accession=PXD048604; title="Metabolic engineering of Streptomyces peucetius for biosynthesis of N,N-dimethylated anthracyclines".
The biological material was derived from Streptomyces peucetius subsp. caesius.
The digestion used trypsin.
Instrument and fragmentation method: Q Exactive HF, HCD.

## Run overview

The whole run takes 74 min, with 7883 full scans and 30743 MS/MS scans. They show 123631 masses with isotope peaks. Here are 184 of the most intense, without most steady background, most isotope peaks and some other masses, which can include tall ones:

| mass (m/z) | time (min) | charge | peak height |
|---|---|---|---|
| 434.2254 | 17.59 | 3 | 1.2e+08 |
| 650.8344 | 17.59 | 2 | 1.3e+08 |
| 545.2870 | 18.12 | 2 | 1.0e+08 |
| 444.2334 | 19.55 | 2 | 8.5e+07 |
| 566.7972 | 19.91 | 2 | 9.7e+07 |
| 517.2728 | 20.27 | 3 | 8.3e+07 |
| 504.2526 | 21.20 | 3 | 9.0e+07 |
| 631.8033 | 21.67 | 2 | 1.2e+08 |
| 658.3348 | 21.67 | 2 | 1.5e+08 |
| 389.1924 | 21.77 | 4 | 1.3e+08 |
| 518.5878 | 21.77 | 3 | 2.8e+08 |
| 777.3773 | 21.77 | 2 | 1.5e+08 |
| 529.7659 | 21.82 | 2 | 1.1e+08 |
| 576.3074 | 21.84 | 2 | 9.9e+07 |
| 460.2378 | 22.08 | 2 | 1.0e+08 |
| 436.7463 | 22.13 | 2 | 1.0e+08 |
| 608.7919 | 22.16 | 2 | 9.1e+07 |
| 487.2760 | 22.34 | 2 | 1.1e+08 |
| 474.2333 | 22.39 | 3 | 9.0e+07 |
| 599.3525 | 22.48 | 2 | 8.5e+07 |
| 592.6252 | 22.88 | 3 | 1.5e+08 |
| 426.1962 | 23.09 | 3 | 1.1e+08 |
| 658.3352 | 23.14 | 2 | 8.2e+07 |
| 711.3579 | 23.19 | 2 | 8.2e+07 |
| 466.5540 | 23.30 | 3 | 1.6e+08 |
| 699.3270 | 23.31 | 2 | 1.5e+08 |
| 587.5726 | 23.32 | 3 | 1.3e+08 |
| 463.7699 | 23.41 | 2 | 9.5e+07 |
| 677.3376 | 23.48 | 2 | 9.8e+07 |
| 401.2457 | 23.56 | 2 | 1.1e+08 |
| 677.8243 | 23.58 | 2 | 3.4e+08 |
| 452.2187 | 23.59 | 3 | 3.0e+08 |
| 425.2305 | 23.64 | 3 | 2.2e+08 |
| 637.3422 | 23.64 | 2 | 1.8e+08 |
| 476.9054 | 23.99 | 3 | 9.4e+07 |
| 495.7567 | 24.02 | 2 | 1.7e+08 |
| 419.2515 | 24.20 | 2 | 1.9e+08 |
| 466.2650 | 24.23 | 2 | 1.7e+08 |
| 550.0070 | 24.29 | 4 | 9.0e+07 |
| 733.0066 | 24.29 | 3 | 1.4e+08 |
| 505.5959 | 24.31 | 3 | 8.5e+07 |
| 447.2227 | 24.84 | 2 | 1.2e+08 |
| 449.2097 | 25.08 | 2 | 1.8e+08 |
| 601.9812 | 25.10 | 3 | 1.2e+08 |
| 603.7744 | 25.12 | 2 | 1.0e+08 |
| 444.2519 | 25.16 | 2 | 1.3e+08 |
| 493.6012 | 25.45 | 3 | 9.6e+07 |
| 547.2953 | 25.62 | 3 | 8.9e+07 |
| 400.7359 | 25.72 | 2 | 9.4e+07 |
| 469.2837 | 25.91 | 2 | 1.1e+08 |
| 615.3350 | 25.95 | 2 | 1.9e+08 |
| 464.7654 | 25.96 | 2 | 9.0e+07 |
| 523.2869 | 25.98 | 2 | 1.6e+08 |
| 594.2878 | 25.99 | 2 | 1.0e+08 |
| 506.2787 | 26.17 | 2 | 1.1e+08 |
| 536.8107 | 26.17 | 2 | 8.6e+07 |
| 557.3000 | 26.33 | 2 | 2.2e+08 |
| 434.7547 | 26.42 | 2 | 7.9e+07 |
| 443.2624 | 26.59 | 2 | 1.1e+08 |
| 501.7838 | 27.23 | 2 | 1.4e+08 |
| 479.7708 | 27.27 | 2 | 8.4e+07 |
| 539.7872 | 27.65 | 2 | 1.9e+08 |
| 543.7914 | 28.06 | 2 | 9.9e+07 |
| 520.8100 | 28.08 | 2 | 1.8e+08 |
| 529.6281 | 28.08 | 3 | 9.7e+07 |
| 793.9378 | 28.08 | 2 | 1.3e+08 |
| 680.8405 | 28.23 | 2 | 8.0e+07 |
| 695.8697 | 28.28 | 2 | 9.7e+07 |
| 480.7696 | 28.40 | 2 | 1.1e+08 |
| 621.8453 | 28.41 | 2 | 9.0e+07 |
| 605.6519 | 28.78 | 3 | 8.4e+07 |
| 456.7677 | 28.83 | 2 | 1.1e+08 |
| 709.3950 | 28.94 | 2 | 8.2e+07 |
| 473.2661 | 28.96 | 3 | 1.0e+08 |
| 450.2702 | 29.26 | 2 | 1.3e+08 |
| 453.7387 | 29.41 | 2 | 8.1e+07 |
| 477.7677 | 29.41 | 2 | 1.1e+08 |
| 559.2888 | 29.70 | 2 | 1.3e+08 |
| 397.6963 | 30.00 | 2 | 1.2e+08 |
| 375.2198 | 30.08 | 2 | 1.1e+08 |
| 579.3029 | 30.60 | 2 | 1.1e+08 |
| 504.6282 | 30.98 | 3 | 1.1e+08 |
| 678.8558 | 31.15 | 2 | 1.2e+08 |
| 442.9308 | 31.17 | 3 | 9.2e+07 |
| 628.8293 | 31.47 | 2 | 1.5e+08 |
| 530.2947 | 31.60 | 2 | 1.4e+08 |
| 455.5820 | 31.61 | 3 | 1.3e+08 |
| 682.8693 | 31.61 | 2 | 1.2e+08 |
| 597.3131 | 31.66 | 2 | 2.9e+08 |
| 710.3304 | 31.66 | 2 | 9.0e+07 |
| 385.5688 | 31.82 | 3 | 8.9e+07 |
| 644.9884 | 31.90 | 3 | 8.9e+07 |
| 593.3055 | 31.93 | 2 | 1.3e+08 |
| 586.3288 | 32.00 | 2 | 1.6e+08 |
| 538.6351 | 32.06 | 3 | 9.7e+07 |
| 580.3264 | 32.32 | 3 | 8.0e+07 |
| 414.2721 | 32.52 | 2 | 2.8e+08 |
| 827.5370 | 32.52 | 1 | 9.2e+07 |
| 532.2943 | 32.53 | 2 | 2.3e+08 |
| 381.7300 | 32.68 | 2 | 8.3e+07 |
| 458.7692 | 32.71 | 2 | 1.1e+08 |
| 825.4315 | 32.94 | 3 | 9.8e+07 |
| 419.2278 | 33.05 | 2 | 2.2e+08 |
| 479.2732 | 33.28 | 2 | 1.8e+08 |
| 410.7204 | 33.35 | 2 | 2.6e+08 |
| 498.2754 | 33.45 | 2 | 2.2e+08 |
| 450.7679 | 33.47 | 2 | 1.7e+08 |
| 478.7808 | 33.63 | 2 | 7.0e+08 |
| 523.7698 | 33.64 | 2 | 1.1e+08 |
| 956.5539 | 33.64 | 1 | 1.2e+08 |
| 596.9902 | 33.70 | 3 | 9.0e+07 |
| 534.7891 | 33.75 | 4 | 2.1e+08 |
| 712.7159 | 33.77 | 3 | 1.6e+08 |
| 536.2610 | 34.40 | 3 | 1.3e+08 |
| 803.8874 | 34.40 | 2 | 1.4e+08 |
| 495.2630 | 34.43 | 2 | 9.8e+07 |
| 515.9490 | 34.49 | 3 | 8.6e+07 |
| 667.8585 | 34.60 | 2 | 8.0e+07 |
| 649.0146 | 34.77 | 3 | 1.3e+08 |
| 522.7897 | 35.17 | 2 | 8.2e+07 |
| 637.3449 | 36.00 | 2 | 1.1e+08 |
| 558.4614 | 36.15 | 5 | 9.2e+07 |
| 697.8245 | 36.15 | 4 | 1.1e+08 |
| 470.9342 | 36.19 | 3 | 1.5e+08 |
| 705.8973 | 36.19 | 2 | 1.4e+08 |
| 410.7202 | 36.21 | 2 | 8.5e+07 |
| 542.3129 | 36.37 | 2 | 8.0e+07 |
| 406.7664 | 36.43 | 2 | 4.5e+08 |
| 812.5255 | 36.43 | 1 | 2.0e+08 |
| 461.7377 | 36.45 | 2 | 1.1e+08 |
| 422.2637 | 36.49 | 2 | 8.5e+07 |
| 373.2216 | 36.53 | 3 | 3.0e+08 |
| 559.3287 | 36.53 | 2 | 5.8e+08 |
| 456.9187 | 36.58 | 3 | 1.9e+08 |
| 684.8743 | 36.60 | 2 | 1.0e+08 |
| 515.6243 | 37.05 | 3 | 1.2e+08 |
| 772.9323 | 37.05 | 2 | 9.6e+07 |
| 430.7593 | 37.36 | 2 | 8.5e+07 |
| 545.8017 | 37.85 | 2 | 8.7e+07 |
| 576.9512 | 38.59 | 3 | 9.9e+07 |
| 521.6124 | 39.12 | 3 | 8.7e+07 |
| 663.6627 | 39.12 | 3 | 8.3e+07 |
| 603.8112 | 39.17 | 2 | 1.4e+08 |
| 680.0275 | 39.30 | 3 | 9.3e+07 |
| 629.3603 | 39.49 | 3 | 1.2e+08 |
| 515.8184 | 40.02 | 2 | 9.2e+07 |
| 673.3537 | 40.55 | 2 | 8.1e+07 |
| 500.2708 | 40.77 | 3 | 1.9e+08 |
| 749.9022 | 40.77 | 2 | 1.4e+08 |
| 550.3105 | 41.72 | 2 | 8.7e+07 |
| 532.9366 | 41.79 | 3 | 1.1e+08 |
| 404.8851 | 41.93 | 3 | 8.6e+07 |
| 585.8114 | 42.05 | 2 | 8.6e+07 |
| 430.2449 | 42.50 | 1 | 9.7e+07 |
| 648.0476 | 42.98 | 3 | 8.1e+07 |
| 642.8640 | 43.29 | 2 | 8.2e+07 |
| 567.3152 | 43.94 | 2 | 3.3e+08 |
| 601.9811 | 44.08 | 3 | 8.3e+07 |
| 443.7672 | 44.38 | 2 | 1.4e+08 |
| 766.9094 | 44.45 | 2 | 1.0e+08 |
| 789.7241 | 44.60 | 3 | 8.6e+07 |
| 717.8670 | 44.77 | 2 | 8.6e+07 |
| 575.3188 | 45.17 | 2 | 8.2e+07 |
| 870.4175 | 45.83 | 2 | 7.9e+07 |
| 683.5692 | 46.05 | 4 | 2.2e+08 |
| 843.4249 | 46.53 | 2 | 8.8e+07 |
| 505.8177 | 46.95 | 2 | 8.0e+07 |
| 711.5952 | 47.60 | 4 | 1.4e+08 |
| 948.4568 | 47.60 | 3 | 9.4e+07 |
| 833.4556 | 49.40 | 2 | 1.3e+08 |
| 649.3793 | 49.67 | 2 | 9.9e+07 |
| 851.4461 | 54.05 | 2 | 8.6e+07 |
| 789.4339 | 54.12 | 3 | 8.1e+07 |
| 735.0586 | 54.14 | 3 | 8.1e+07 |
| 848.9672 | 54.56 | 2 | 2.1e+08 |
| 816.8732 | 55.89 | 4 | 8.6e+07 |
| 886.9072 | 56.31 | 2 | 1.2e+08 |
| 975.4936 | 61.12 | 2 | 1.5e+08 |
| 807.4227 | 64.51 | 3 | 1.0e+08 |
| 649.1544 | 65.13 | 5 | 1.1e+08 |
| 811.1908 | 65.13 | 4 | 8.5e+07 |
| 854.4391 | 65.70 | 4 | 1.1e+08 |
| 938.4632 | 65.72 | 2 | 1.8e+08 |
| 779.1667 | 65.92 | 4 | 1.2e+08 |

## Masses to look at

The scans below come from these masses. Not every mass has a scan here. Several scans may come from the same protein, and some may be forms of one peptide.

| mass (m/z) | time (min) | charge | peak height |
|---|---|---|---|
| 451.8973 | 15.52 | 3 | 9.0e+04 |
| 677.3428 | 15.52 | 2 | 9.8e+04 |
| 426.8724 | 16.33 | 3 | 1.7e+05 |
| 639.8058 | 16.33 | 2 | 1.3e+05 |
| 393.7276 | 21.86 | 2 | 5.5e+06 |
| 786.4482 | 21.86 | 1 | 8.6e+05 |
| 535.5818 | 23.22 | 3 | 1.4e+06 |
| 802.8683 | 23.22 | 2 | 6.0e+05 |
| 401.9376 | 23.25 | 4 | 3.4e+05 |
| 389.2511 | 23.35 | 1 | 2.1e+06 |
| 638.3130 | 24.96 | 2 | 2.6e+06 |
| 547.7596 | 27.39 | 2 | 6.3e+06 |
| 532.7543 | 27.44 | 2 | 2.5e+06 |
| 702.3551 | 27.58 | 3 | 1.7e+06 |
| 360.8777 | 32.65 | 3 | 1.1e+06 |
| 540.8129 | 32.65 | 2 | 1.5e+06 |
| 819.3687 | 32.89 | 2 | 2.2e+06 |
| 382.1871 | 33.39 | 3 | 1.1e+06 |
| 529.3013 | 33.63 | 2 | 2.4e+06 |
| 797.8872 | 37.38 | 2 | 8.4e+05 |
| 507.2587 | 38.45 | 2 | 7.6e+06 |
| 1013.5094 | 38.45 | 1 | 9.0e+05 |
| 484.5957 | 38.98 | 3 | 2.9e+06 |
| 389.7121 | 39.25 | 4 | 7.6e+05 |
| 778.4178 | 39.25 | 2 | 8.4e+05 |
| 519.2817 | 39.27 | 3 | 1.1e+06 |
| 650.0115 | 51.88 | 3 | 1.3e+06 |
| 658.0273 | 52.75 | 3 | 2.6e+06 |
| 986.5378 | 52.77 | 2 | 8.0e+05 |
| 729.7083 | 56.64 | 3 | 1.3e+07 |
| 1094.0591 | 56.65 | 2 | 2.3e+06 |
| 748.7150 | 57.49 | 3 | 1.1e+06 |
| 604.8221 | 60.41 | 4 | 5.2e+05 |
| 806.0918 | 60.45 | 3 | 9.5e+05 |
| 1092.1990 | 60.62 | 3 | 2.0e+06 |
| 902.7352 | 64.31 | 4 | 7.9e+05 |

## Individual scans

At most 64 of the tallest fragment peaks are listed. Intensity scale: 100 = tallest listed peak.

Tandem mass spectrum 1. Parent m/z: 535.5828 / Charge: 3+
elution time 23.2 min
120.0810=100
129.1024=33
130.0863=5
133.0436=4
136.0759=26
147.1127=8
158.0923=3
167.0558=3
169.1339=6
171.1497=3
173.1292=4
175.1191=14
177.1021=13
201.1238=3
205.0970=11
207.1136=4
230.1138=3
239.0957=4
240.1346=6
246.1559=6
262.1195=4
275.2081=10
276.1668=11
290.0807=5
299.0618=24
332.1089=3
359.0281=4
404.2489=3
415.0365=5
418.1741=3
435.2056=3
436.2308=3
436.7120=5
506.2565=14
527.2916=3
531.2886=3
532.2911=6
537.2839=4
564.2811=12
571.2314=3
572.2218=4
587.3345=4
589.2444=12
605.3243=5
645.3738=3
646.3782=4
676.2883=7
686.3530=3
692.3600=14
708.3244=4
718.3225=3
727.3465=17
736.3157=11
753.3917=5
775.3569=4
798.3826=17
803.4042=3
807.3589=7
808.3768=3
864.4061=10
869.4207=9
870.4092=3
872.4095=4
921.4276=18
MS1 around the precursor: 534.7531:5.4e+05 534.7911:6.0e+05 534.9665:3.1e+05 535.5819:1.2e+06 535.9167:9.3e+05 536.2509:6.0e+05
Candidates, best first:
1. KSDEEFAAYC(+57.02)EKK - 0.99
Peak assignments:
ion	m/z
y1	147.1127
y2	275.2081
y3	404.2489
y4	564.2811
y5	727.3465
y6	798.3826
y7	869.4207
b5	589.2444
b6	736.3157
b7	807.3589
y1-H2O	129.1024
y1-NH3	130.0863
b5-H2O	571.2314
b5-NH3	572.2218
a6	708.3244
int(C(+57.02)E)	290.0807
int(SDE)	332.1089
int(C(+57.02)EK)	418.1741
Imm-F	120.0810
Imm-C(cam)	133.0436
Imm-Y	136.0759

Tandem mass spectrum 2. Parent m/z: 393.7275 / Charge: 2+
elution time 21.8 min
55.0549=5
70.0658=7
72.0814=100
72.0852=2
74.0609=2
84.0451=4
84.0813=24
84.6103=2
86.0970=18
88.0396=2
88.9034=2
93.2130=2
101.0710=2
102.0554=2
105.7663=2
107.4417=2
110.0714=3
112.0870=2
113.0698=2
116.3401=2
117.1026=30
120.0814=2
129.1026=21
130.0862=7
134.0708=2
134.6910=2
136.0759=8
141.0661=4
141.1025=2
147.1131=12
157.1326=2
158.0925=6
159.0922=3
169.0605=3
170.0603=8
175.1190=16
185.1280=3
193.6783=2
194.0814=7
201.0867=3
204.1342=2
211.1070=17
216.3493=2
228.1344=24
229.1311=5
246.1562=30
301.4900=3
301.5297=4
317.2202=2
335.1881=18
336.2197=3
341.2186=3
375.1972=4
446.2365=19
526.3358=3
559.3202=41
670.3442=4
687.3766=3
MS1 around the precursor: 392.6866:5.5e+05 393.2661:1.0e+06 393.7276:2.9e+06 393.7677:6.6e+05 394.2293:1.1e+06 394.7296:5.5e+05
Candidates, best first:
1. VQLAEAR - 0.99
Peak assignments:
ion	m/z
y1	175.1190
y2	246.1562
y3	375.1972
y4	446.2365
y5	559.3202
y6	687.3766
b2	228.1344
b3	341.2186
y1-NH3	158.0925
y2-NH3	229.1311
y6-H2O^2	335.1881
b2-NH3	211.1070
int(LA-CO)	157.1326
int(LA)	185.1280
int(AE)	201.0867
Imm-V	72.0814
Imm-E-H2O	84.0451
Imm-L/I	86.0970
Imm-Q	101.0710
Imm-E	102.0554
Imm-R-NH3	112.0870

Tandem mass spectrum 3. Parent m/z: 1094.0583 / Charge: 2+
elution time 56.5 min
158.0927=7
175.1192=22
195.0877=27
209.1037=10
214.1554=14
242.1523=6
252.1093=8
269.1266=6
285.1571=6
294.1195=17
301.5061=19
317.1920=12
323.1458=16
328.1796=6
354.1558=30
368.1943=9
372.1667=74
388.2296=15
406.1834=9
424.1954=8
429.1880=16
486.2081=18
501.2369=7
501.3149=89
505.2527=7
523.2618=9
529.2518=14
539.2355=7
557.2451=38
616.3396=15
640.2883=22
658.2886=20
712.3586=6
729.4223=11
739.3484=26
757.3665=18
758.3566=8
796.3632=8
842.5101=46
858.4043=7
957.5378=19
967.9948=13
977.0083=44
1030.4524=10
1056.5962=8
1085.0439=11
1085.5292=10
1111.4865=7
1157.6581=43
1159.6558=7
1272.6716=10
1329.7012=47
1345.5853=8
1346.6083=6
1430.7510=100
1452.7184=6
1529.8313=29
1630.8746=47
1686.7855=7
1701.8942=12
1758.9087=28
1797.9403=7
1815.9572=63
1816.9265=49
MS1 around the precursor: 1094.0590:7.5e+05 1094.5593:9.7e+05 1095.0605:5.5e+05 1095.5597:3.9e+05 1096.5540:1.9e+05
Candidates, best first:
1. YAHGGATVTGDTVDLLDLAAAR - 0.99
Peak assignments:
ion	m/z
y1	175.1192
y3	317.1920
y4	388.2296
y5	501.3149
y6	616.3396
y7	729.4223
y8	842.5101
y9	957.5378
y10	1056.5962
y11	1157.6581
y12	1272.6716
y13	1329.7012
y14	1430.7510
y15	1529.8313
y16	1630.8746
y17	1701.8942
y18	1758.9087
y19	1815.9572
y20^2	977.0083
b3	372.1667
b4	429.1880
b5	486.2081
b6	557.2451
b7	658.2886
b8	757.3665
b9	858.4043
b11	1030.4524
b14	1345.5853
b17	1686.7855
y1-NH3	158.0927
y19-H2O	1797.9403
y20-H2O^2	967.9948
b3-H2O	354.1558
b6-H2O	539.2355
b7-H2O	640.2883
b8-H2O	739.3484
a6	529.2518
parent-H2O^2	1085.0439
parent-NH3^2	1085.5292
int(HG)	195.0877
int(AH)	209.1037
int(HGG)	252.1093
int(AHGG)	323.1458

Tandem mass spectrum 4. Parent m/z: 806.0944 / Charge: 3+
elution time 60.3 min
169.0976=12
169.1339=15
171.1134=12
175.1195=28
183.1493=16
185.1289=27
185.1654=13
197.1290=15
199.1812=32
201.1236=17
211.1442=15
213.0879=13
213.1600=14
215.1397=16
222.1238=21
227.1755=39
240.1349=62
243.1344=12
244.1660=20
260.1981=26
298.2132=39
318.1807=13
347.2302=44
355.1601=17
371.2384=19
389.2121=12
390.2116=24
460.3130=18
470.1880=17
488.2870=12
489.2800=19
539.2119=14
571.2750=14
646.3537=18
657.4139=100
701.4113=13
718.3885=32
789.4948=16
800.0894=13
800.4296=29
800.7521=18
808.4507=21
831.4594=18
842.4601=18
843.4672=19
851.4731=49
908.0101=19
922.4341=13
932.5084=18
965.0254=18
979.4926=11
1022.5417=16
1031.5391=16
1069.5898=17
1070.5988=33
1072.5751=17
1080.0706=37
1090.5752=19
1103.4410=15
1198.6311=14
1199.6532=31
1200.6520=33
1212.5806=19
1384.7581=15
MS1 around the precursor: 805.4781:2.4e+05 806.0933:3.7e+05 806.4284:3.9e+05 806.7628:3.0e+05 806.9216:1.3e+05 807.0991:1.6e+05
Candidates, best first:
1. EKDDNLSGEDIREGLTAIISIK - 0.90
Peak assignments:
ion	m/z
y2	260.1981
y3	347.2302
y4	460.3130
y12^2	657.4139
y16^2	851.4731
y17^2	908.0101
y18^2	965.0254
y19^2	1022.5417
y20^2	1080.0706
b10	1103.4410
b17^2	922.4341
y16-H2O^2	842.4601
b2-H2O	240.1349
b3-H2O	355.1601
b4-H2O	470.1880
parent-H2O^3	800.0894
parent-NH3^3	800.4296
int(AII)	298.2132

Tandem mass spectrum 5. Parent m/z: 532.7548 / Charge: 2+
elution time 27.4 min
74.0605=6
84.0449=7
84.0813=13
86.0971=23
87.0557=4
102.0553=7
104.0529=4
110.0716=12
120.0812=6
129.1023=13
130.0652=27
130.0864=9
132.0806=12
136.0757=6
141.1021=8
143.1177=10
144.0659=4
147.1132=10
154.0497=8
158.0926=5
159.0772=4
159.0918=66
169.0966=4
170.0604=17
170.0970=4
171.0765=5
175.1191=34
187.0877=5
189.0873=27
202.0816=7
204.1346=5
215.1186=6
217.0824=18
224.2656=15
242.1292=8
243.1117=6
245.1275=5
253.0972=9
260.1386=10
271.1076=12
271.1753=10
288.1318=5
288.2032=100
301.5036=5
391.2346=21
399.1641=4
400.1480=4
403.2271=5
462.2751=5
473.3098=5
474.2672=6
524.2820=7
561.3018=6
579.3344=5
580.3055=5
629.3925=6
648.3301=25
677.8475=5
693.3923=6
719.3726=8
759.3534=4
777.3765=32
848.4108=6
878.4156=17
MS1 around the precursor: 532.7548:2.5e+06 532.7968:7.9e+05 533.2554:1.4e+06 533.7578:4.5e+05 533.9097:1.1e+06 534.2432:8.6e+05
Candidates, best first:
1. WTESSADIR - 0.99
Peak assignments:
ion	m/z
y1	175.1191
y2	288.2032
y3	403.2271
y4	474.2672
y5	561.3018
y6	648.3301
y7	777.3765
y8	878.4156
b2	288.1318
y1-NH3	158.0926
y2-NH3	271.1753
y7-H2O	759.3534
b3-H2O	399.1641
a2	260.1386
int(SA)	159.0772
int(ES-CO)	189.0873
int(ES)	217.0824
Imm-T	74.0605
Imm-E-H2O	84.0449
Imm-L/I	86.0971
Imm-E	102.0553
Imm-W	159.0918

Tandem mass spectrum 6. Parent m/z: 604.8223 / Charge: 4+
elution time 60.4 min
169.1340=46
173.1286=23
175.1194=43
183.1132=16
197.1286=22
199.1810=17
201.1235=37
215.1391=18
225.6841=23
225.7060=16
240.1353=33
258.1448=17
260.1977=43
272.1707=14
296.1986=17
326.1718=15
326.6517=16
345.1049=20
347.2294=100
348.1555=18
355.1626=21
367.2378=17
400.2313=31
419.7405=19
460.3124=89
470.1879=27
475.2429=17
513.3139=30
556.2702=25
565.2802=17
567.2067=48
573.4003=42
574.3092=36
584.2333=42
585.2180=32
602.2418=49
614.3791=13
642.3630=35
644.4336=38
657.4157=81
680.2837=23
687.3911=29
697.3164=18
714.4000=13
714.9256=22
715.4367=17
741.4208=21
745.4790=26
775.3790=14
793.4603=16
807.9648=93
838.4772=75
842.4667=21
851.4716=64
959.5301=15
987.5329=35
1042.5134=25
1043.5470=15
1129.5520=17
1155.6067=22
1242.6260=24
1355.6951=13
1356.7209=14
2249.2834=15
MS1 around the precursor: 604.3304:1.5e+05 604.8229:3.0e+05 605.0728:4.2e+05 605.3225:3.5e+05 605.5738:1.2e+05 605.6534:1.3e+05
Same neutral mass as scan 4, in a different charge state and at about the same time. Recurring here: that scan's y2, y3, y4, y12^2 and y16^2.
Candidates, best first:
1. EKDDNLSGEDIREGLTAIISIK - 0.99
Peak assignments:
ion	m/z
y2	260.1977
y3	347.2294
y4	460.3124
y5	573.4003
y6	644.4336
y7	745.4790
y12^2	657.4157
y13^2	714.9256
y15^2	807.9648
y16^2	851.4716
b2	258.1448
b5	602.2418
y16-H2O^2	842.4667
b2-H2O	240.1353
b3-H2O	355.1626
b4-H2O	470.1879
b5-H2O	584.2333
b5-NH3	585.2180
b6-H2O	697.3164
int(LS-CO)	173.1286
int(LS-H2O)	183.1132
int(LT-H2O)	197.1286
int(LS)	201.1235
int(LT)	215.1391
int(DDN)	345.1049

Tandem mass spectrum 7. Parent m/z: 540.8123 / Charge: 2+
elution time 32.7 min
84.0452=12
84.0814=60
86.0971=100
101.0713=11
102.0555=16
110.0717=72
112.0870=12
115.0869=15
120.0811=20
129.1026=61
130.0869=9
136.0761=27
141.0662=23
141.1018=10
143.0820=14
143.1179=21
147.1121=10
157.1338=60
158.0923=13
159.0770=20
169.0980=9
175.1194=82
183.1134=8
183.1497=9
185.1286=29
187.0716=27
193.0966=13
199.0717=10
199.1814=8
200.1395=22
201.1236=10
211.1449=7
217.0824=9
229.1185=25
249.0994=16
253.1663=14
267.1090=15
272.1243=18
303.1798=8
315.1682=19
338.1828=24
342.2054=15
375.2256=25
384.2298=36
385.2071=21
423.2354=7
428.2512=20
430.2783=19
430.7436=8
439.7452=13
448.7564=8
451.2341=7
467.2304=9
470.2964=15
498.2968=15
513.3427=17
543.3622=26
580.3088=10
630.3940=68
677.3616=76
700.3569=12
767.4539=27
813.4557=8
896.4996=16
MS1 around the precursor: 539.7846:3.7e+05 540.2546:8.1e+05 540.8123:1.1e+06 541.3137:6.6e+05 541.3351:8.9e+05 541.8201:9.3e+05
Candidates, best first:
1. ALEHSLAALR - 0.99
Protein: Indole-3-glycerol phosphate synthase (OGH68_29360, A0ABY6IDS0)
Peak assignments:
ion	m/z
y1	175.1194
y4	430.2783
y5	543.3622
y6	630.3940
y7	767.4539
y7^2	384.2298
y8	896.4996
y8^2	448.7564
b2	185.1286
b4	451.2341
y1-NH3	158.0923
y7-H2O^2	375.2256
y8-H2O^2	439.7452
a2	157.1338
a4	423.2354
int(AA-CO)	115.0869
int(AA)	143.0820
int(SL-H2O)	183.1134
int(SL)	201.1236
int(EH-H2O)	249.0994
int(EH)	267.1090
int(HSL)	338.1828
Imm-E-H2O	84.0452
Imm-L/I	86.0971
Imm-E	102.0555
Imm-H	110.0717
Imm-R-NH3	112.0870

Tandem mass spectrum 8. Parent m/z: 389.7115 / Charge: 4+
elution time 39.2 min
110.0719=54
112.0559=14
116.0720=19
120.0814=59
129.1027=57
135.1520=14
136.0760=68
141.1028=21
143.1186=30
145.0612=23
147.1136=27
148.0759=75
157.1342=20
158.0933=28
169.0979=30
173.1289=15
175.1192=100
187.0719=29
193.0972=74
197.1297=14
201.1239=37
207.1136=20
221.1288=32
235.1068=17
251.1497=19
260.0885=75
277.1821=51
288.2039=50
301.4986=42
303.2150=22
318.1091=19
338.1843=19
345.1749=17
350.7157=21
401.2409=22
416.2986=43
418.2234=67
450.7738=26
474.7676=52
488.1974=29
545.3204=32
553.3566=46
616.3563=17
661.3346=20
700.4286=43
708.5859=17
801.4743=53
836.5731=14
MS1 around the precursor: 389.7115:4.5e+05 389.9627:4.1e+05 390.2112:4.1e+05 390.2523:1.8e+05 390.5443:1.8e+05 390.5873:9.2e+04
Candidates, best first:
1. SGDIDPAVTFHLKR - 0.99
Peak assignments:
ion	m/z
y1	175.1192
y2	303.2150
y3	416.2986
y4	553.3566
y4^2	277.1821
y5	700.4286
y5^2	350.7157
y6	801.4743
y6^2	401.2409
y7^2	450.7738
b2	145.0612
b3	260.0885
b5	488.1974
y1-NH3	158.0933
int(PA-CO)	141.1028
int(PA)	169.0979
int(VT-CO)	173.1289
int(VT)	201.1239
int(HL)	251.1497
Imm-H	110.0719
Imm-F	120.0814

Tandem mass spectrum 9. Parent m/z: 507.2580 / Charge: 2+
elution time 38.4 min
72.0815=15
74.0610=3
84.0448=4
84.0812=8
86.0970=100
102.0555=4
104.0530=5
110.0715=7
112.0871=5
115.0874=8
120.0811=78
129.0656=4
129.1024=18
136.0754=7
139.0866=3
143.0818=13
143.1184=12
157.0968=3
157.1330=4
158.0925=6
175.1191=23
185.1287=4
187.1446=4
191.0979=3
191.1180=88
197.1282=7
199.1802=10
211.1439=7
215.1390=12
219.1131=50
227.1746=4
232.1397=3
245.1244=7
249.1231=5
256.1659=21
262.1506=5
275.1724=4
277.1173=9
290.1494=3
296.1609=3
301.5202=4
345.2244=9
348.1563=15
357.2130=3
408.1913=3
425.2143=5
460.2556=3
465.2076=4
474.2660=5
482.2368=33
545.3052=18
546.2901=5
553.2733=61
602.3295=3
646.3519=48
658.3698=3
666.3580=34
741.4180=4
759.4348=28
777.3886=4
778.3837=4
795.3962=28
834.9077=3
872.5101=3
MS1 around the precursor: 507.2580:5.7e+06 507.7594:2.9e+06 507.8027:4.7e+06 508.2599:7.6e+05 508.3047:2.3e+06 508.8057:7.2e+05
Candidates, best first:
1. AFEIAGYSR - 0.99
Protein: Aspartate--tRNA ligase (aspS, A0ABY6I8N6)
Peak assignments:
ion	m/z
y1	175.1191
y2	262.1506
y3	425.2143
y4	482.2368
y5	553.2733
y6	666.3580
y7	795.3962
b2	219.1131
b3	348.1563
y1-NH3	158.0925
y2-NH3	245.1244
y3-NH3	408.1913
y4-NH3	465.2076
y7-H2O	777.3886
a2	191.1180
int(AG)	129.0656
int(IA-CO)	157.1330
int(IA)	185.1287
int(FE-CO)	249.1231
int(FE)	277.1173
Imm-E-H2O	84.0448
Imm-L/I	86.0970
Imm-E	102.0555
Imm-R-NH3	112.0871
Imm-F	120.0811
Imm-Y	136.0754
Probable second peptide in the scan: AAILTAEGIR, charge 2, m/z 507.80; its peaks: b2 143.0818, b3 256.1659, y3 345.2244, y4 474.2660, y5 545.3052, y6 646.3519, y7 759.4348

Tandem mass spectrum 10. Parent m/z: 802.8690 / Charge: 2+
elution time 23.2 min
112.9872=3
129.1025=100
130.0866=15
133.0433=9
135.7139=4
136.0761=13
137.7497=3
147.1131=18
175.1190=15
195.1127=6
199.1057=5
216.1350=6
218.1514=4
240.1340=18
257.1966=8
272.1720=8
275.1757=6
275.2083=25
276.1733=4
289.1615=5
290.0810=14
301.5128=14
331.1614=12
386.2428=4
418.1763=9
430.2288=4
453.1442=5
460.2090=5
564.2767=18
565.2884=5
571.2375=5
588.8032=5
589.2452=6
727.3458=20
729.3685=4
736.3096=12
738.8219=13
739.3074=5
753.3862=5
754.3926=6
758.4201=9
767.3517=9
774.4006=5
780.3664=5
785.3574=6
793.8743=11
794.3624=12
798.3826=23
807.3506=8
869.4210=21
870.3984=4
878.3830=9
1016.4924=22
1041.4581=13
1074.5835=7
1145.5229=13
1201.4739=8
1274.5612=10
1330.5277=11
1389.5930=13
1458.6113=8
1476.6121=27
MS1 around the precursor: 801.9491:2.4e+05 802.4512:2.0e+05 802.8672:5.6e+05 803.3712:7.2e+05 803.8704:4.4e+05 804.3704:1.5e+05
Same neutral mass as scan 1, at another charge and at about the same time. The peaks in common include that scan's b6, b7, y1, y2, y4, y5, y6 and y7.
Candidates, best first:
1. KSDEEFAAYC(+57.02)EKK - 0.99
Peak assignments:
ion	m/z
y1	147.1131
y2	275.2083
y4	564.2767
y5	727.3458
y6	798.3826
y7	869.4210
y8	1016.4924
y9	1145.5229
y10	1274.5612
y11	1389.5930
y12	1476.6121
y12^2	738.8219
b2	216.1350
b3	331.1614
b4	460.2090
b5	589.2452
b6	736.3096
b7	807.3506
b8	878.3830
b9	1041.4581
b10	1201.4739
b11	1330.5277
b12	1458.6113
y1-H2O	129.1025
y1-NH3	130.0866
y2-H2O	257.1966
y3-H2O	386.2428
y6-H2O	780.3664
b2-NH3	199.1057
b5-H2O	571.2375
parent-H2O^2	793.8743
parent-NH3^2	794.3624
int(C(+57.02)E)	290.0810
int(C(+57.02)EK)	418.1763
int(YC(+57.02)E)	453.1442
Imm-C(cam)	133.0433
Imm-Y	136.0761

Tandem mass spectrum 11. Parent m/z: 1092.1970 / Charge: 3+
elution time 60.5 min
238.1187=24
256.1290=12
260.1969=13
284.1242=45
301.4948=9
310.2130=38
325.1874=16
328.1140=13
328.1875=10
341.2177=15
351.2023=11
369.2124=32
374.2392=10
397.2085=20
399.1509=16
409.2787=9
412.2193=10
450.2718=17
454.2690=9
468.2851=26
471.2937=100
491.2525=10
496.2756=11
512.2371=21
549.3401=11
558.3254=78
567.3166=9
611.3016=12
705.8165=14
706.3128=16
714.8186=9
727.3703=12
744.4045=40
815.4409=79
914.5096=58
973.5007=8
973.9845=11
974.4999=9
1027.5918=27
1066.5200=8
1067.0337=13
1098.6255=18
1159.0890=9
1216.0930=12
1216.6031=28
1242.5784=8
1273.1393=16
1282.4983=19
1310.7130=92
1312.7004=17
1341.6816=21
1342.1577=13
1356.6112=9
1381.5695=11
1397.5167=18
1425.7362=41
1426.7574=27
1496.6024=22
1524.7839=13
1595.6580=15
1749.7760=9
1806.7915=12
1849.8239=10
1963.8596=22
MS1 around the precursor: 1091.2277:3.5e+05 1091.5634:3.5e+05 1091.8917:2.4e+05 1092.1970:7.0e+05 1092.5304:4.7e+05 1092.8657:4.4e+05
Candidates, best first:
1. GTPIVVDC(+57.02)GRGEDETYVDPDALVAWSPNLK via the M+1 peak - 0.99
Peak assignments:
ion	m/z
y2	260.1969
y3	374.2392
y4	471.2937
y5	558.3254
y6	744.4045
y7	815.4409
y8	914.5096
y9	1027.5918
y10	1098.6255
y12	1310.7130
y13	1425.7362
b3	256.1290
b4	369.2124
b5	468.2851
b13	1356.6112
b16	1749.7760
b18	1963.8596
y4-NH3	454.2690
y6-NH3	727.3703
b3-H2O	238.1187
b4-H2O	351.2023
b5-H2O	450.2718
b6-H2O	549.3401
a4	341.2177
int(PDA)	284.1242
int(PIV)	310.2130
int(PNL)	325.1874
int(DPD)	328.1140
int(PDAL)	397.2085
int(DPDA)	399.1509
int(PIVV)	409.2787
int(SPNL)	412.2193
int(PDALV)	496.2756
int(PDALVA)	567.3166

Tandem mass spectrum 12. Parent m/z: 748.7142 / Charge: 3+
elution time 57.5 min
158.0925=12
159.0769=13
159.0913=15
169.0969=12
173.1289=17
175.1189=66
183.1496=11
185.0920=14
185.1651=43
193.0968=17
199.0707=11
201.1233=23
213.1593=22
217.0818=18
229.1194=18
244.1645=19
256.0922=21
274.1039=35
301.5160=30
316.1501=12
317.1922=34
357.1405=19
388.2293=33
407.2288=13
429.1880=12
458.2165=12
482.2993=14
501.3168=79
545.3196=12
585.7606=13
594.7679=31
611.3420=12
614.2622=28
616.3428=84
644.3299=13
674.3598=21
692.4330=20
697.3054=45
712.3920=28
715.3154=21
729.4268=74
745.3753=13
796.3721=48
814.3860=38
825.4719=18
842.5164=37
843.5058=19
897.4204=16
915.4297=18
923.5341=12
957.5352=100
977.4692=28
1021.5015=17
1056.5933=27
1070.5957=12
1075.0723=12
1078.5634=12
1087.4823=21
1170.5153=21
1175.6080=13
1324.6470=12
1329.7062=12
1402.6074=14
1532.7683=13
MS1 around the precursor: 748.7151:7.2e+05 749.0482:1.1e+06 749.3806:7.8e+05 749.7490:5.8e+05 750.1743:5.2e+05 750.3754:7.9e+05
Candidates, best first:
1. YAH(+57.02)GGATVTGDTVDLLDLAAAR - 0.35
2. (+57.02)-YAHGGATVTGDTVDLLDLAAAR - 0.35
3. something unlisted - 0.30
Peak assignments, taking the likeliest candidate:
ion	m/z
y1	175.1189
y3	317.1922
y4	388.2293
y5	501.3168
y6	616.3428
y7	729.4268
y8	842.5164
y9	957.5352
y10	1056.5933
y13	1329.7062
b3	429.1880
b6	614.2622
b7	715.3154
b8	814.3860
b9	915.4297
b9^2	458.2165
b11	1087.4823
b12^2	594.7679
b14	1402.6074
y1-NH3	158.0925
y7-NH3	712.3920
y8-NH3	825.4719
b7-H2O	697.3054
b8-H2O	796.3721
b9-H2O	897.4204
b12-H2O	1170.5153
b12-H2O^2	585.7606
int(TG)	159.0769
int(TV-CO)	173.1289
int(DT-H2O)	199.0707
int(TV)	201.1233
int(DT)	217.0818
int(DL)	229.1194
int(TGD-H2O)	256.0922
int(TGD)	274.1039
int(DTV)	316.1501

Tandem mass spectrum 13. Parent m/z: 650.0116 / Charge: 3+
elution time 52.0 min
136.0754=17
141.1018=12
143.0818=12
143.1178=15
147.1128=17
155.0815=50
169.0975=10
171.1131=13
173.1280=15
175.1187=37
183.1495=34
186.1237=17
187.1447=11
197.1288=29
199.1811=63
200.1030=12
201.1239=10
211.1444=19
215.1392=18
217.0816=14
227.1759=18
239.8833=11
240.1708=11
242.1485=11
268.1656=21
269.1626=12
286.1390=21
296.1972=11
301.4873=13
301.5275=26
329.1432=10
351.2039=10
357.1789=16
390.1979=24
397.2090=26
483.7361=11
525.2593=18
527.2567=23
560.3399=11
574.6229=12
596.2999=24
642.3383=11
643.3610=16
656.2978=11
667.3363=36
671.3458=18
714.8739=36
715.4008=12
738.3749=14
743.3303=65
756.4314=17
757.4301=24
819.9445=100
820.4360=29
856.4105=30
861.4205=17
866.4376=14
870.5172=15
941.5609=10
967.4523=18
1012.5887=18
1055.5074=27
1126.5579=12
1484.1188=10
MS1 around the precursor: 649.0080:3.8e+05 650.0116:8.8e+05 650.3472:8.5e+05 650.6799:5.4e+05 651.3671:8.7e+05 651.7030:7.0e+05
Candidates, best first:
1. LLPGIEQAAAQLSEHGGEK - 0.99
Peak assignments:
ion	m/z
y1	147.1128
y4	390.1979
y5	527.2567
y6	656.2978
y7	743.3303
y8	856.4105
y10	1055.5074
y11	1126.5579
y17^2	861.4205
y17^3	574.6229
b2	227.1759
y9-NH3	967.4523
y9-H2O^2	483.7361
a2	199.1811
int(LPG)	268.1656
int(EQA)	329.1432
int(PGIE)	397.2090
int(PGIEQA)	596.2999

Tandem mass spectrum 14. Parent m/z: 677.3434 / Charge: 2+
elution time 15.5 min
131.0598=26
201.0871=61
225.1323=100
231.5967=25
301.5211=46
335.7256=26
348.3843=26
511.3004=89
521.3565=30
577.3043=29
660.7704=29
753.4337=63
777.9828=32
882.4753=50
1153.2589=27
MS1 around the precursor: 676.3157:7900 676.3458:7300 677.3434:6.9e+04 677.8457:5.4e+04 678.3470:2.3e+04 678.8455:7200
Candidates, best first:
1. EAAEAEGKPAPQR - 0.90
Peak assignments:
ion	m/z
y7	753.4337
y8	882.4753
y11^2	577.3043
b2	201.0871

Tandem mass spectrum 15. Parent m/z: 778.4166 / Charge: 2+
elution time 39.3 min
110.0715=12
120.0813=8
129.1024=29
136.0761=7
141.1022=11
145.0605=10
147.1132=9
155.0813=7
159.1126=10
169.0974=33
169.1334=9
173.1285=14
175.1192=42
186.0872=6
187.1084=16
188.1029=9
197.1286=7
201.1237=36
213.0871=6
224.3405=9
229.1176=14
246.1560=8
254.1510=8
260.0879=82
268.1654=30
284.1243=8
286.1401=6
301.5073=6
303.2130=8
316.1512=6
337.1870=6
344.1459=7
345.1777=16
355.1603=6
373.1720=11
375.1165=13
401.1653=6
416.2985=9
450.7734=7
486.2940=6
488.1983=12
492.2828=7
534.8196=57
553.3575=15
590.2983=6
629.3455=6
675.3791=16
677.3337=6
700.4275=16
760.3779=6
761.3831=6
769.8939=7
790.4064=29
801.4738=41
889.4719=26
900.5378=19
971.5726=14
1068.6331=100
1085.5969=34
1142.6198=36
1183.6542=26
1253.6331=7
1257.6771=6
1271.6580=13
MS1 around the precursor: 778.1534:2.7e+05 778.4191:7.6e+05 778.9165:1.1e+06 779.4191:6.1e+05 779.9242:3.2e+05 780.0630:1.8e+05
The same neutral mass as scan 8, in a different charge state and at about the same time. Shared peaks include scan 8's b5, y1, y2, y3, y4, y5, y6 and y7^2.
Candidates, best first:
1. SGDIDPAVTFHLKR - 0.99
Peak assignments:
ion	m/z
y1	175.1192
y2	303.2130
y3	416.2985
y4	553.3575
y5	700.4275
y6	801.4738
y7	900.5378
y7^2	450.7734
y8	971.5726
y8^2	486.2940
y9	1068.6331
y9^2	534.8196
y10	1183.6542
b2	145.0605
b3	260.0879
b4	373.1720
b5	488.1983
b4-H2O	355.1603
a4	345.1777
parent-NH3^2	769.8939
int(PA-CO)	141.1022
int(PA)	169.0974
int(VT-CO)	173.1285
int(VT)	201.1237
int(DP)	213.0871
int(DI)	229.1176
int(PAV)	268.1654
int(DPA)	284.1243
int(GDI)	286.1401
int(DID)	344.1459
int(GDID)	401.1653
Imm-H	110.0715
Imm-F	120.0813

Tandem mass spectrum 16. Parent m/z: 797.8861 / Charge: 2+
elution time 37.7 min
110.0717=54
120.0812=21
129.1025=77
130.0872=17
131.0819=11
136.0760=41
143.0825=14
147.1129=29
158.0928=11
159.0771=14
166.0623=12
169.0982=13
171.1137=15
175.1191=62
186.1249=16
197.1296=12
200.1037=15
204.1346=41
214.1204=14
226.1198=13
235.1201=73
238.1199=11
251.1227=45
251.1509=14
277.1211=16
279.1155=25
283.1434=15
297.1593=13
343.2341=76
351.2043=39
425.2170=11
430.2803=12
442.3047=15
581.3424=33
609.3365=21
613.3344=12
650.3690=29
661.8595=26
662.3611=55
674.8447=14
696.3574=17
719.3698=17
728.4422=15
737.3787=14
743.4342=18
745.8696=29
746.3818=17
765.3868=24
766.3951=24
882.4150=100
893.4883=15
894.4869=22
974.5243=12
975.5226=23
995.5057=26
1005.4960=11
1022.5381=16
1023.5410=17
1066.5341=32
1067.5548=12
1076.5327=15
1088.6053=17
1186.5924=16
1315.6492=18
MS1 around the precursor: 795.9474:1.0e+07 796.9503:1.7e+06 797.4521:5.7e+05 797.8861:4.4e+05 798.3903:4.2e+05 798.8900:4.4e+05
Candidates, best first:
1. MFEYEKDGAAIYR via the M+2 peak - 0.90
Protein: Precorrin-8X methylmutase (OGH68_10420, A0ABY6IKN1)
Peak assignments:
ion	m/z
y1	175.1191
y6	650.3690
y7	765.3868
y8	893.4883
y9	1022.5381
b2	279.1155
y1-NH3	158.0928
y9-NH3	1005.4960
a2	251.1227
Imm-F	120.0812
Imm-Y	136.0760
y7 iso1	766.3951
y8 iso1	894.4869
y9 iso1	1023.5410

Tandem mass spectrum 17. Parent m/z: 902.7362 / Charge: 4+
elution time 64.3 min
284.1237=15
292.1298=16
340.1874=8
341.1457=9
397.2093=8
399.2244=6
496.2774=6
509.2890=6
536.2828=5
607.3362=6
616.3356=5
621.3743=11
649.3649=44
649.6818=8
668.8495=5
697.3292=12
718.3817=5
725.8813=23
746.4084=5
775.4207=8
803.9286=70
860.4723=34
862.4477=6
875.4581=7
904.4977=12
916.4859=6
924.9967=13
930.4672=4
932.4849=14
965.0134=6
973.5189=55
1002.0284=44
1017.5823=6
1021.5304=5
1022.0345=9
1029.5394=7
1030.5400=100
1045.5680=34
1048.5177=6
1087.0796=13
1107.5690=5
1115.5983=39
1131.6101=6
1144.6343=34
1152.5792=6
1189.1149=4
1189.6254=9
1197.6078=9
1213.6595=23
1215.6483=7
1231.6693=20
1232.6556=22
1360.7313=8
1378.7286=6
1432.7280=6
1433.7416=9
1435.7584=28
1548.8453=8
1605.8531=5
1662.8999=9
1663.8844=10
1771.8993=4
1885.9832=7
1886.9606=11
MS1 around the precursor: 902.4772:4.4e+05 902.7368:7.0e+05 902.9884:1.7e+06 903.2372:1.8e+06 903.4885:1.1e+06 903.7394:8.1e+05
Candidates, best first:
1. LAVDLHPEGLVSFGLGGPEIGVPRPQFKPYFDR - 0.99
Peak assignments:
ion	m/z
y5	697.3292
y9	1197.6078
y11^2	725.8813
y12^2	775.4207
y13^2	803.9286
y13^3	536.2828
y14^2	860.4723
y15^2	924.9967
y16^2	973.5189
y17^2	1002.0284
y18^2	1030.5400
y19^2	1087.0796
y20^2	1115.5983
y21^2	1189.1149
y22^2	1232.6556
b4	399.2244
b6	649.3649
b8	875.4581
b9	932.4849
b10	1045.5680
b11	1144.6343
b12	1231.6693
b12^2	616.3356
b13	1378.7286
b14	1435.7584
b14^2	718.3817
b15	1548.8453
b16	1605.8531
b17	1662.8999
y4-NH3^2	292.1298
y10-NH3^2	668.8495
y11-NH3	1433.7416
y15-NH3^2	916.4859
y16-NH3^2	965.0134
y18-H2O^2	1021.5304
y18-NH3^2	1022.0345
b12-H2O	1213.6595
b12-H2O^2	607.3362
b13-H2O	1360.7313
a6	621.3743
int(PEG)	284.1237
int(PEI)	340.1874
int(GGPE)	341.1457
int(PEGL)	397.2093
int(PEGLV)	496.2774
y21^2 iso1	1189.6254

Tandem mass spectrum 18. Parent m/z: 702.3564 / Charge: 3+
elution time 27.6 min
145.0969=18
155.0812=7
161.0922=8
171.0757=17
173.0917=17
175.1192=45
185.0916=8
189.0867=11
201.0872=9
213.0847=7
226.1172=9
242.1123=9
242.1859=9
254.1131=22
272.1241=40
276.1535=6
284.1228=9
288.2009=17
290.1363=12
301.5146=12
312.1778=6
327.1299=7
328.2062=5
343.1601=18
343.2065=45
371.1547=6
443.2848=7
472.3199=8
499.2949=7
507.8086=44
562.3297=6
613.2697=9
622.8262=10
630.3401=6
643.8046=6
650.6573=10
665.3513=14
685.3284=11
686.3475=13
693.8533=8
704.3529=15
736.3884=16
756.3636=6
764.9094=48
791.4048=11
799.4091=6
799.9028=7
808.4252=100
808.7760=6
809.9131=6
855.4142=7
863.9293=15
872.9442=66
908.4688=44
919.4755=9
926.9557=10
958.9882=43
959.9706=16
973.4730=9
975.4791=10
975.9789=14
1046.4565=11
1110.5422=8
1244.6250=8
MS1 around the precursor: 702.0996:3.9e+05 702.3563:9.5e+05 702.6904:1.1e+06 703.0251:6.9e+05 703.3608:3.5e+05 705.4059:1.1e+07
Candidates, best first: no reliable match

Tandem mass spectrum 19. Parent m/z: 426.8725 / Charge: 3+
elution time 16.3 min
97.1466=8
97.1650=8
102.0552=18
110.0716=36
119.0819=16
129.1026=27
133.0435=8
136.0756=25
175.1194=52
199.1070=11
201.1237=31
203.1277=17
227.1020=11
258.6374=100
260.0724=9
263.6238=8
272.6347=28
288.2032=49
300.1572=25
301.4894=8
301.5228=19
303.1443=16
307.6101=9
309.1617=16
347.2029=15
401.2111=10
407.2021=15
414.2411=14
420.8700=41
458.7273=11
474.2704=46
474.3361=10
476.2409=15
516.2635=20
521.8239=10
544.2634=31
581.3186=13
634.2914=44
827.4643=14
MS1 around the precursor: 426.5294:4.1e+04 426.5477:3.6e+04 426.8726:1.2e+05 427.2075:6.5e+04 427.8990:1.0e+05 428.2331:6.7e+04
Candidates, best first:
1. YRSHTC(+57.02)GELR - 0.99
Protein: Aspartate--tRNA ligase (aspS, A0ABY6I8N6)
Peak assignments:
ion	m/z
y1	175.1194
y2	288.2032
y4	474.2704
y5	634.2914
b3	407.2021
b4	544.2634
b4^2	272.6347
b2-NH3	303.1443
parent-H2O^3	420.8700
int(GEL)	300.1572
Imm-E	102.0552
Imm-H	110.0716
Imm-C(cam)	133.0435
Imm-Y	136.0756

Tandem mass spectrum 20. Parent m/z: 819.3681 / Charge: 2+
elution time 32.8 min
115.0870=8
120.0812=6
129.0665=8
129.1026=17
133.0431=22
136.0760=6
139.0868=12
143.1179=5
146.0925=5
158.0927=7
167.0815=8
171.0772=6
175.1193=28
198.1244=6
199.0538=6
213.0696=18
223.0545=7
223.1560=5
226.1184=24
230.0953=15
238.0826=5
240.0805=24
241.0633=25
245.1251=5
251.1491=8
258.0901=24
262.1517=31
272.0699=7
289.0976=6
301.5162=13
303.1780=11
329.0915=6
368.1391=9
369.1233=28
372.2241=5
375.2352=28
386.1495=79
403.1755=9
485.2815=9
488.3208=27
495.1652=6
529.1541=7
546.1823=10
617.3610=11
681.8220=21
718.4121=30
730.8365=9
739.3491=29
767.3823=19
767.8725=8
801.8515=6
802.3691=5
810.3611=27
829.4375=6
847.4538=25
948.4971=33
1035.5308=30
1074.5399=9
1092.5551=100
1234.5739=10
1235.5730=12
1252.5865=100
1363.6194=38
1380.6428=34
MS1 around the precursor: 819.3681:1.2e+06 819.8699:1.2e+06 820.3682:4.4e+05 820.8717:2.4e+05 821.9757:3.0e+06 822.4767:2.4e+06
Candidates, best first:
1. C(+57.02)PQC(+57.02)GSTETELLSR - 0.99
Peak assignments:
ion	m/z
y1	175.1193
y2	262.1517
y3	375.2352
y4	488.3208
y5	617.3610
y6	718.4121
y7	847.4538
y8	948.4971
y9	1035.5308
y10	1092.5551
y11	1252.5865
y12	1380.6428
y13^2	739.3491
b2	258.0901
b3	386.1495
b4	546.1823
y1-NH3	158.0927
y2-NH3	245.1251
y7-H2O	829.4375
y10-H2O	1074.5399
y11-H2O	1234.5739
y11-NH3	1235.5730
y12-NH3	1363.6194
y12-H2O^2	681.8220
y13-NH3^2	730.8365
b2-H2O	240.0805
b3-H2O	368.1391
b3-NH3	369.1233
b4-NH3	529.1541
a1	133.0431
a2	230.0953
parent-H2O^2	810.3611
int(PQ-CO)	198.1244
int(PQ)	226.1184
int(QC(+57.02))	289.0976

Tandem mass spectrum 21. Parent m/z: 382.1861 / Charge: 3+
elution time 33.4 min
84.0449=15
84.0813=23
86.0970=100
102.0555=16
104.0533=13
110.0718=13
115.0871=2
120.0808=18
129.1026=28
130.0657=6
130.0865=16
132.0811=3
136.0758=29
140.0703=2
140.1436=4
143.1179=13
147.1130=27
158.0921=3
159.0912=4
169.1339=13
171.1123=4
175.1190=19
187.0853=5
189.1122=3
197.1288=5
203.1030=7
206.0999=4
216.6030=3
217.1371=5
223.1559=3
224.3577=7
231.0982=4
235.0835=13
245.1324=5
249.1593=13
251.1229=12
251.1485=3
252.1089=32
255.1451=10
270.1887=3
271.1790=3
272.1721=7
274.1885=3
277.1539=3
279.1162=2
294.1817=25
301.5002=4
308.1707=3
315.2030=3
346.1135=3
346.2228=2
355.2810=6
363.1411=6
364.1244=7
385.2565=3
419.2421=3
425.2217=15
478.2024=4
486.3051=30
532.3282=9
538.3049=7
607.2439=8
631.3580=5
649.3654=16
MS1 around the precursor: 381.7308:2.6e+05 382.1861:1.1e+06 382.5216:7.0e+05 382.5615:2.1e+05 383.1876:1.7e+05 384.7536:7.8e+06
Candidates, best first:
1. NHEPEIMFK - 0.99
Protein: Aspartate--tRNA ligase (aspS, A0ABY6I8N6)
Peak assignments:
ion	m/z
y1	147.1130
y2	294.1817
y3	425.2217
y4	538.3049
b2	252.1089
b4	478.2024
b5	607.2439
y1-H2O	129.1026
y1-NH3	130.0865
y2-NH3	277.1539
b2-NH3	235.0835
b3-H2O	363.1411
b3-NH3	364.1244
int(IM-CO)	217.1371
int(IM)	245.1324
int(MF-CO)	251.1229
int(MF)	279.1162
Imm-E-H2O	84.0449
Imm-K-NH3	84.0813
Imm-L/I	86.0970
Imm-E	102.0555
Imm-M	104.0533
Imm-H	110.0718
Imm-F	120.0808

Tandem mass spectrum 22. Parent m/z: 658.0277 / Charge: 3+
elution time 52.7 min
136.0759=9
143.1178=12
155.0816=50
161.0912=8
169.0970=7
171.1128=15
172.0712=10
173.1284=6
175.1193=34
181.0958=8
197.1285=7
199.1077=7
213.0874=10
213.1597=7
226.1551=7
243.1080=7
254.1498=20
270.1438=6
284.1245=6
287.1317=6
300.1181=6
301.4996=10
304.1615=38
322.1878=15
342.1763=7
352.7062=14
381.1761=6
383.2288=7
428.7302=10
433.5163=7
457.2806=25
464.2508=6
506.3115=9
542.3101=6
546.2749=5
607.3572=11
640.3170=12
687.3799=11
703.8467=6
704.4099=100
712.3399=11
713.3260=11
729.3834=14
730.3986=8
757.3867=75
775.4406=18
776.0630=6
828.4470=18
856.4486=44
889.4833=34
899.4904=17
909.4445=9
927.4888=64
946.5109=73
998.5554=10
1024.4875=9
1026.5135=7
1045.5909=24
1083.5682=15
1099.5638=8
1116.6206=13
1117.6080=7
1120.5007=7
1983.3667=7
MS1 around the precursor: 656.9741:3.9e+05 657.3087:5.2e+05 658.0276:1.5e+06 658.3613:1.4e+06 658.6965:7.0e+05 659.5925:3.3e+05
Candidates, best first:
1. DRLEGSVVAVGNAPTALFR - 0.99
Protein: Precorrin-8X methylmutase (OGH68_10420, A0ABY6IKN1)
Peak assignments:
ion	m/z
y1	175.1193
y2	322.1878
y4	506.3115
y5	607.3572
y6	704.4099
y6^2	352.7062
y7	775.4406
y8	889.4833
y9	946.5109
y10	1045.5909
y11	1116.6206
b7	757.3867
b8	856.4486
b8^2	428.7302
b9	927.4888
b9^2	464.2508
b11	1083.5682
b18^2	899.4904
y6-NH3	687.3799
b6-H2O	640.3170
int(VA-CO)	143.1178
int(AP)	169.0970
int(VA)	171.1128
int(GN)	172.0712
int(PT-H2O)	181.0958
int(PT)	199.1077
int(GNA)	243.1080
int(APT)	270.1438
int(AVGN)	342.1763
int(PTAL)	383.2288

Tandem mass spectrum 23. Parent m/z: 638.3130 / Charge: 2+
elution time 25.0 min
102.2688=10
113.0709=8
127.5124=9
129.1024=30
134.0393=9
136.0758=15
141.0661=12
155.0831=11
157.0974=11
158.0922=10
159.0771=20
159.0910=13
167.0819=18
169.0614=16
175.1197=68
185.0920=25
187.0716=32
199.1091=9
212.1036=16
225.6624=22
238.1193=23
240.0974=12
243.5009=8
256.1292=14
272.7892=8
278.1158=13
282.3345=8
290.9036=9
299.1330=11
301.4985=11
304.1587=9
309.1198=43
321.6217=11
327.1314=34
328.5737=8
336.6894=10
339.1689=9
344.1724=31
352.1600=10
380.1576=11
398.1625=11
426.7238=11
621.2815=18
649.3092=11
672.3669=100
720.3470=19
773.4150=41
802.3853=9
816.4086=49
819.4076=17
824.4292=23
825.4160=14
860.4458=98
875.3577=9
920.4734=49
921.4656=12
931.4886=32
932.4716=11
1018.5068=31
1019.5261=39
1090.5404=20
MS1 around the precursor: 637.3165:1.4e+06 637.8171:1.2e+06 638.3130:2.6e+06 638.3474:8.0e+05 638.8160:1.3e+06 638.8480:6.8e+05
Candidates, best first:
1. EGASASTPSLAER - 0.99
Peak assignments:
ion	m/z
y1	175.1197
y2	304.1587
y6	672.3669
y6^2	336.6894
y7	773.4150
y8	860.4458
y9	931.4886
y10	1018.5068
b2	187.0716
y1-NH3	158.0922
b2-H2O	169.0614
b3-H2O	240.0974
b4-H2O	327.1314
b5-H2O	398.1625
a2	159.0771
int(PS-CO)	157.0974
int(PS-H2O)	167.0819
int(PS)	185.0920
int(TP)	199.1091

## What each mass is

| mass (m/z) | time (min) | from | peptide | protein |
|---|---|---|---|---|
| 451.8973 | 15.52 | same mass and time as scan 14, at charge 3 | EAAEAEGKPAPQR | - |
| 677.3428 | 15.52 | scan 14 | EAAEAEGKPAPQR | - |
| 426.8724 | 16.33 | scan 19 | YRSHTC(+57.02)GELR | aspS |
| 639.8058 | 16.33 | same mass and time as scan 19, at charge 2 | YRSHTC(+57.02)GELR | aspS |
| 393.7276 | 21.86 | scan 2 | VQLAEAR | - |
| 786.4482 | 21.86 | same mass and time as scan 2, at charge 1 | VQLAEAR | - |
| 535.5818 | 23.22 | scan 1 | KSDEEFAAYC(+57.02)EKK | - |
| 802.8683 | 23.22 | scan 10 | KSDEEFAAYC(+57.02)EKK | - |
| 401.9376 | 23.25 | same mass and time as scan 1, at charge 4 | KSDEEFAAYC(+57.02)EKK | - |
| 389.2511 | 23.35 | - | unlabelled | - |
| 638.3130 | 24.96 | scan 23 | EGASASTPSLAER | - |
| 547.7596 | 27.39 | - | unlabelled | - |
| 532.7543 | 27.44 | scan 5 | WTESSADIR | - |
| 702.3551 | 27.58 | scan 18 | unlabelled | - |
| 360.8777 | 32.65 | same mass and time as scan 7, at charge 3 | ALEHSLAALR | Indole-3-glycerol phosphate synthase (A0ABY6IDS0) |
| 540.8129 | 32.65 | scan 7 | ALEHSLAALR | Indole-3-glycerol phosphate synthase (A0ABY6IDS0) |
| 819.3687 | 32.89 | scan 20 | C(+57.02)PQC(+57.02)GSTETELLSR | - |
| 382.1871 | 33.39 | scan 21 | NHEPEIMFK | aspS |
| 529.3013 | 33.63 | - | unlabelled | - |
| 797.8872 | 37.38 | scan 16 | MFEYEKDGAAIYR via the M+2 peak | Precorrin-8X methylmutase (A0ABY6IKN1) |
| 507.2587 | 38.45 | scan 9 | AFEIAGYSR | aspS |
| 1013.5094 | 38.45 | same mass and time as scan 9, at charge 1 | AFEIAGYSR | aspS |
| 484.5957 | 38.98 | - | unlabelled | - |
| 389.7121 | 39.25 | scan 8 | SGDIDPAVTFHLKR | - |
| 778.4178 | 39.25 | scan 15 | SGDIDPAVTFHLKR | - |
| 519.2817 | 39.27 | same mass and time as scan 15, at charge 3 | SGDIDPAVTFHLKR | - |
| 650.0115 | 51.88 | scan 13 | LLPGIEQAAAQLSEHGGEK | - |
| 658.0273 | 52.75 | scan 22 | DRLEGSVVAVGNAPTALFR | Precorrin-8X methylmutase (A0ABY6IKN1) |
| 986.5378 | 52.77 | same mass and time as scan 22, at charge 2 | DRLEGSVVAVGNAPTALFR | Precorrin-8X methylmutase (A0ABY6IKN1) |
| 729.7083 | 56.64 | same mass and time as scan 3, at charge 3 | YAHGGATVTGDTVDLLDLAAAR | - |
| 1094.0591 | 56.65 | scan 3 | YAHGGATVTGDTVDLLDLAAAR | - |
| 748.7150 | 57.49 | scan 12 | YAH(+57.02)GGATVTGDTVDLLDLAAAR (only a guess) | - |
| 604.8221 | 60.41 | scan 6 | EKDDNLSGEDIREGLTAIISIK | - |
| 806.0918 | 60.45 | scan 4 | EKDDNLSGEDIREGLTAIISIK | - |
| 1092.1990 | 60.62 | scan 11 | GTPIVVDC(+57.02)GRGEDETYVDPDALVAWSPNLK via the M+1 peak | - |
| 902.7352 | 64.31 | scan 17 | LAVDLHPEGLVSFGLGGPEIGVPRPQFKPYFDR | - |

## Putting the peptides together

- Scans 9, 19 and 21: 3 peptides of Aspartate--tRNA ligase (aspS, A0ABY6I8N6). These scans cover residues 4-13 and 488-505 of its 590 residues.
- Scans 16 and 22: 2 peptides of Precorrin-8X methylmutase (OGH68_10420, A0ABY6IKN1). These scans cover residues 1-13 and 124-142 of its 208 residues.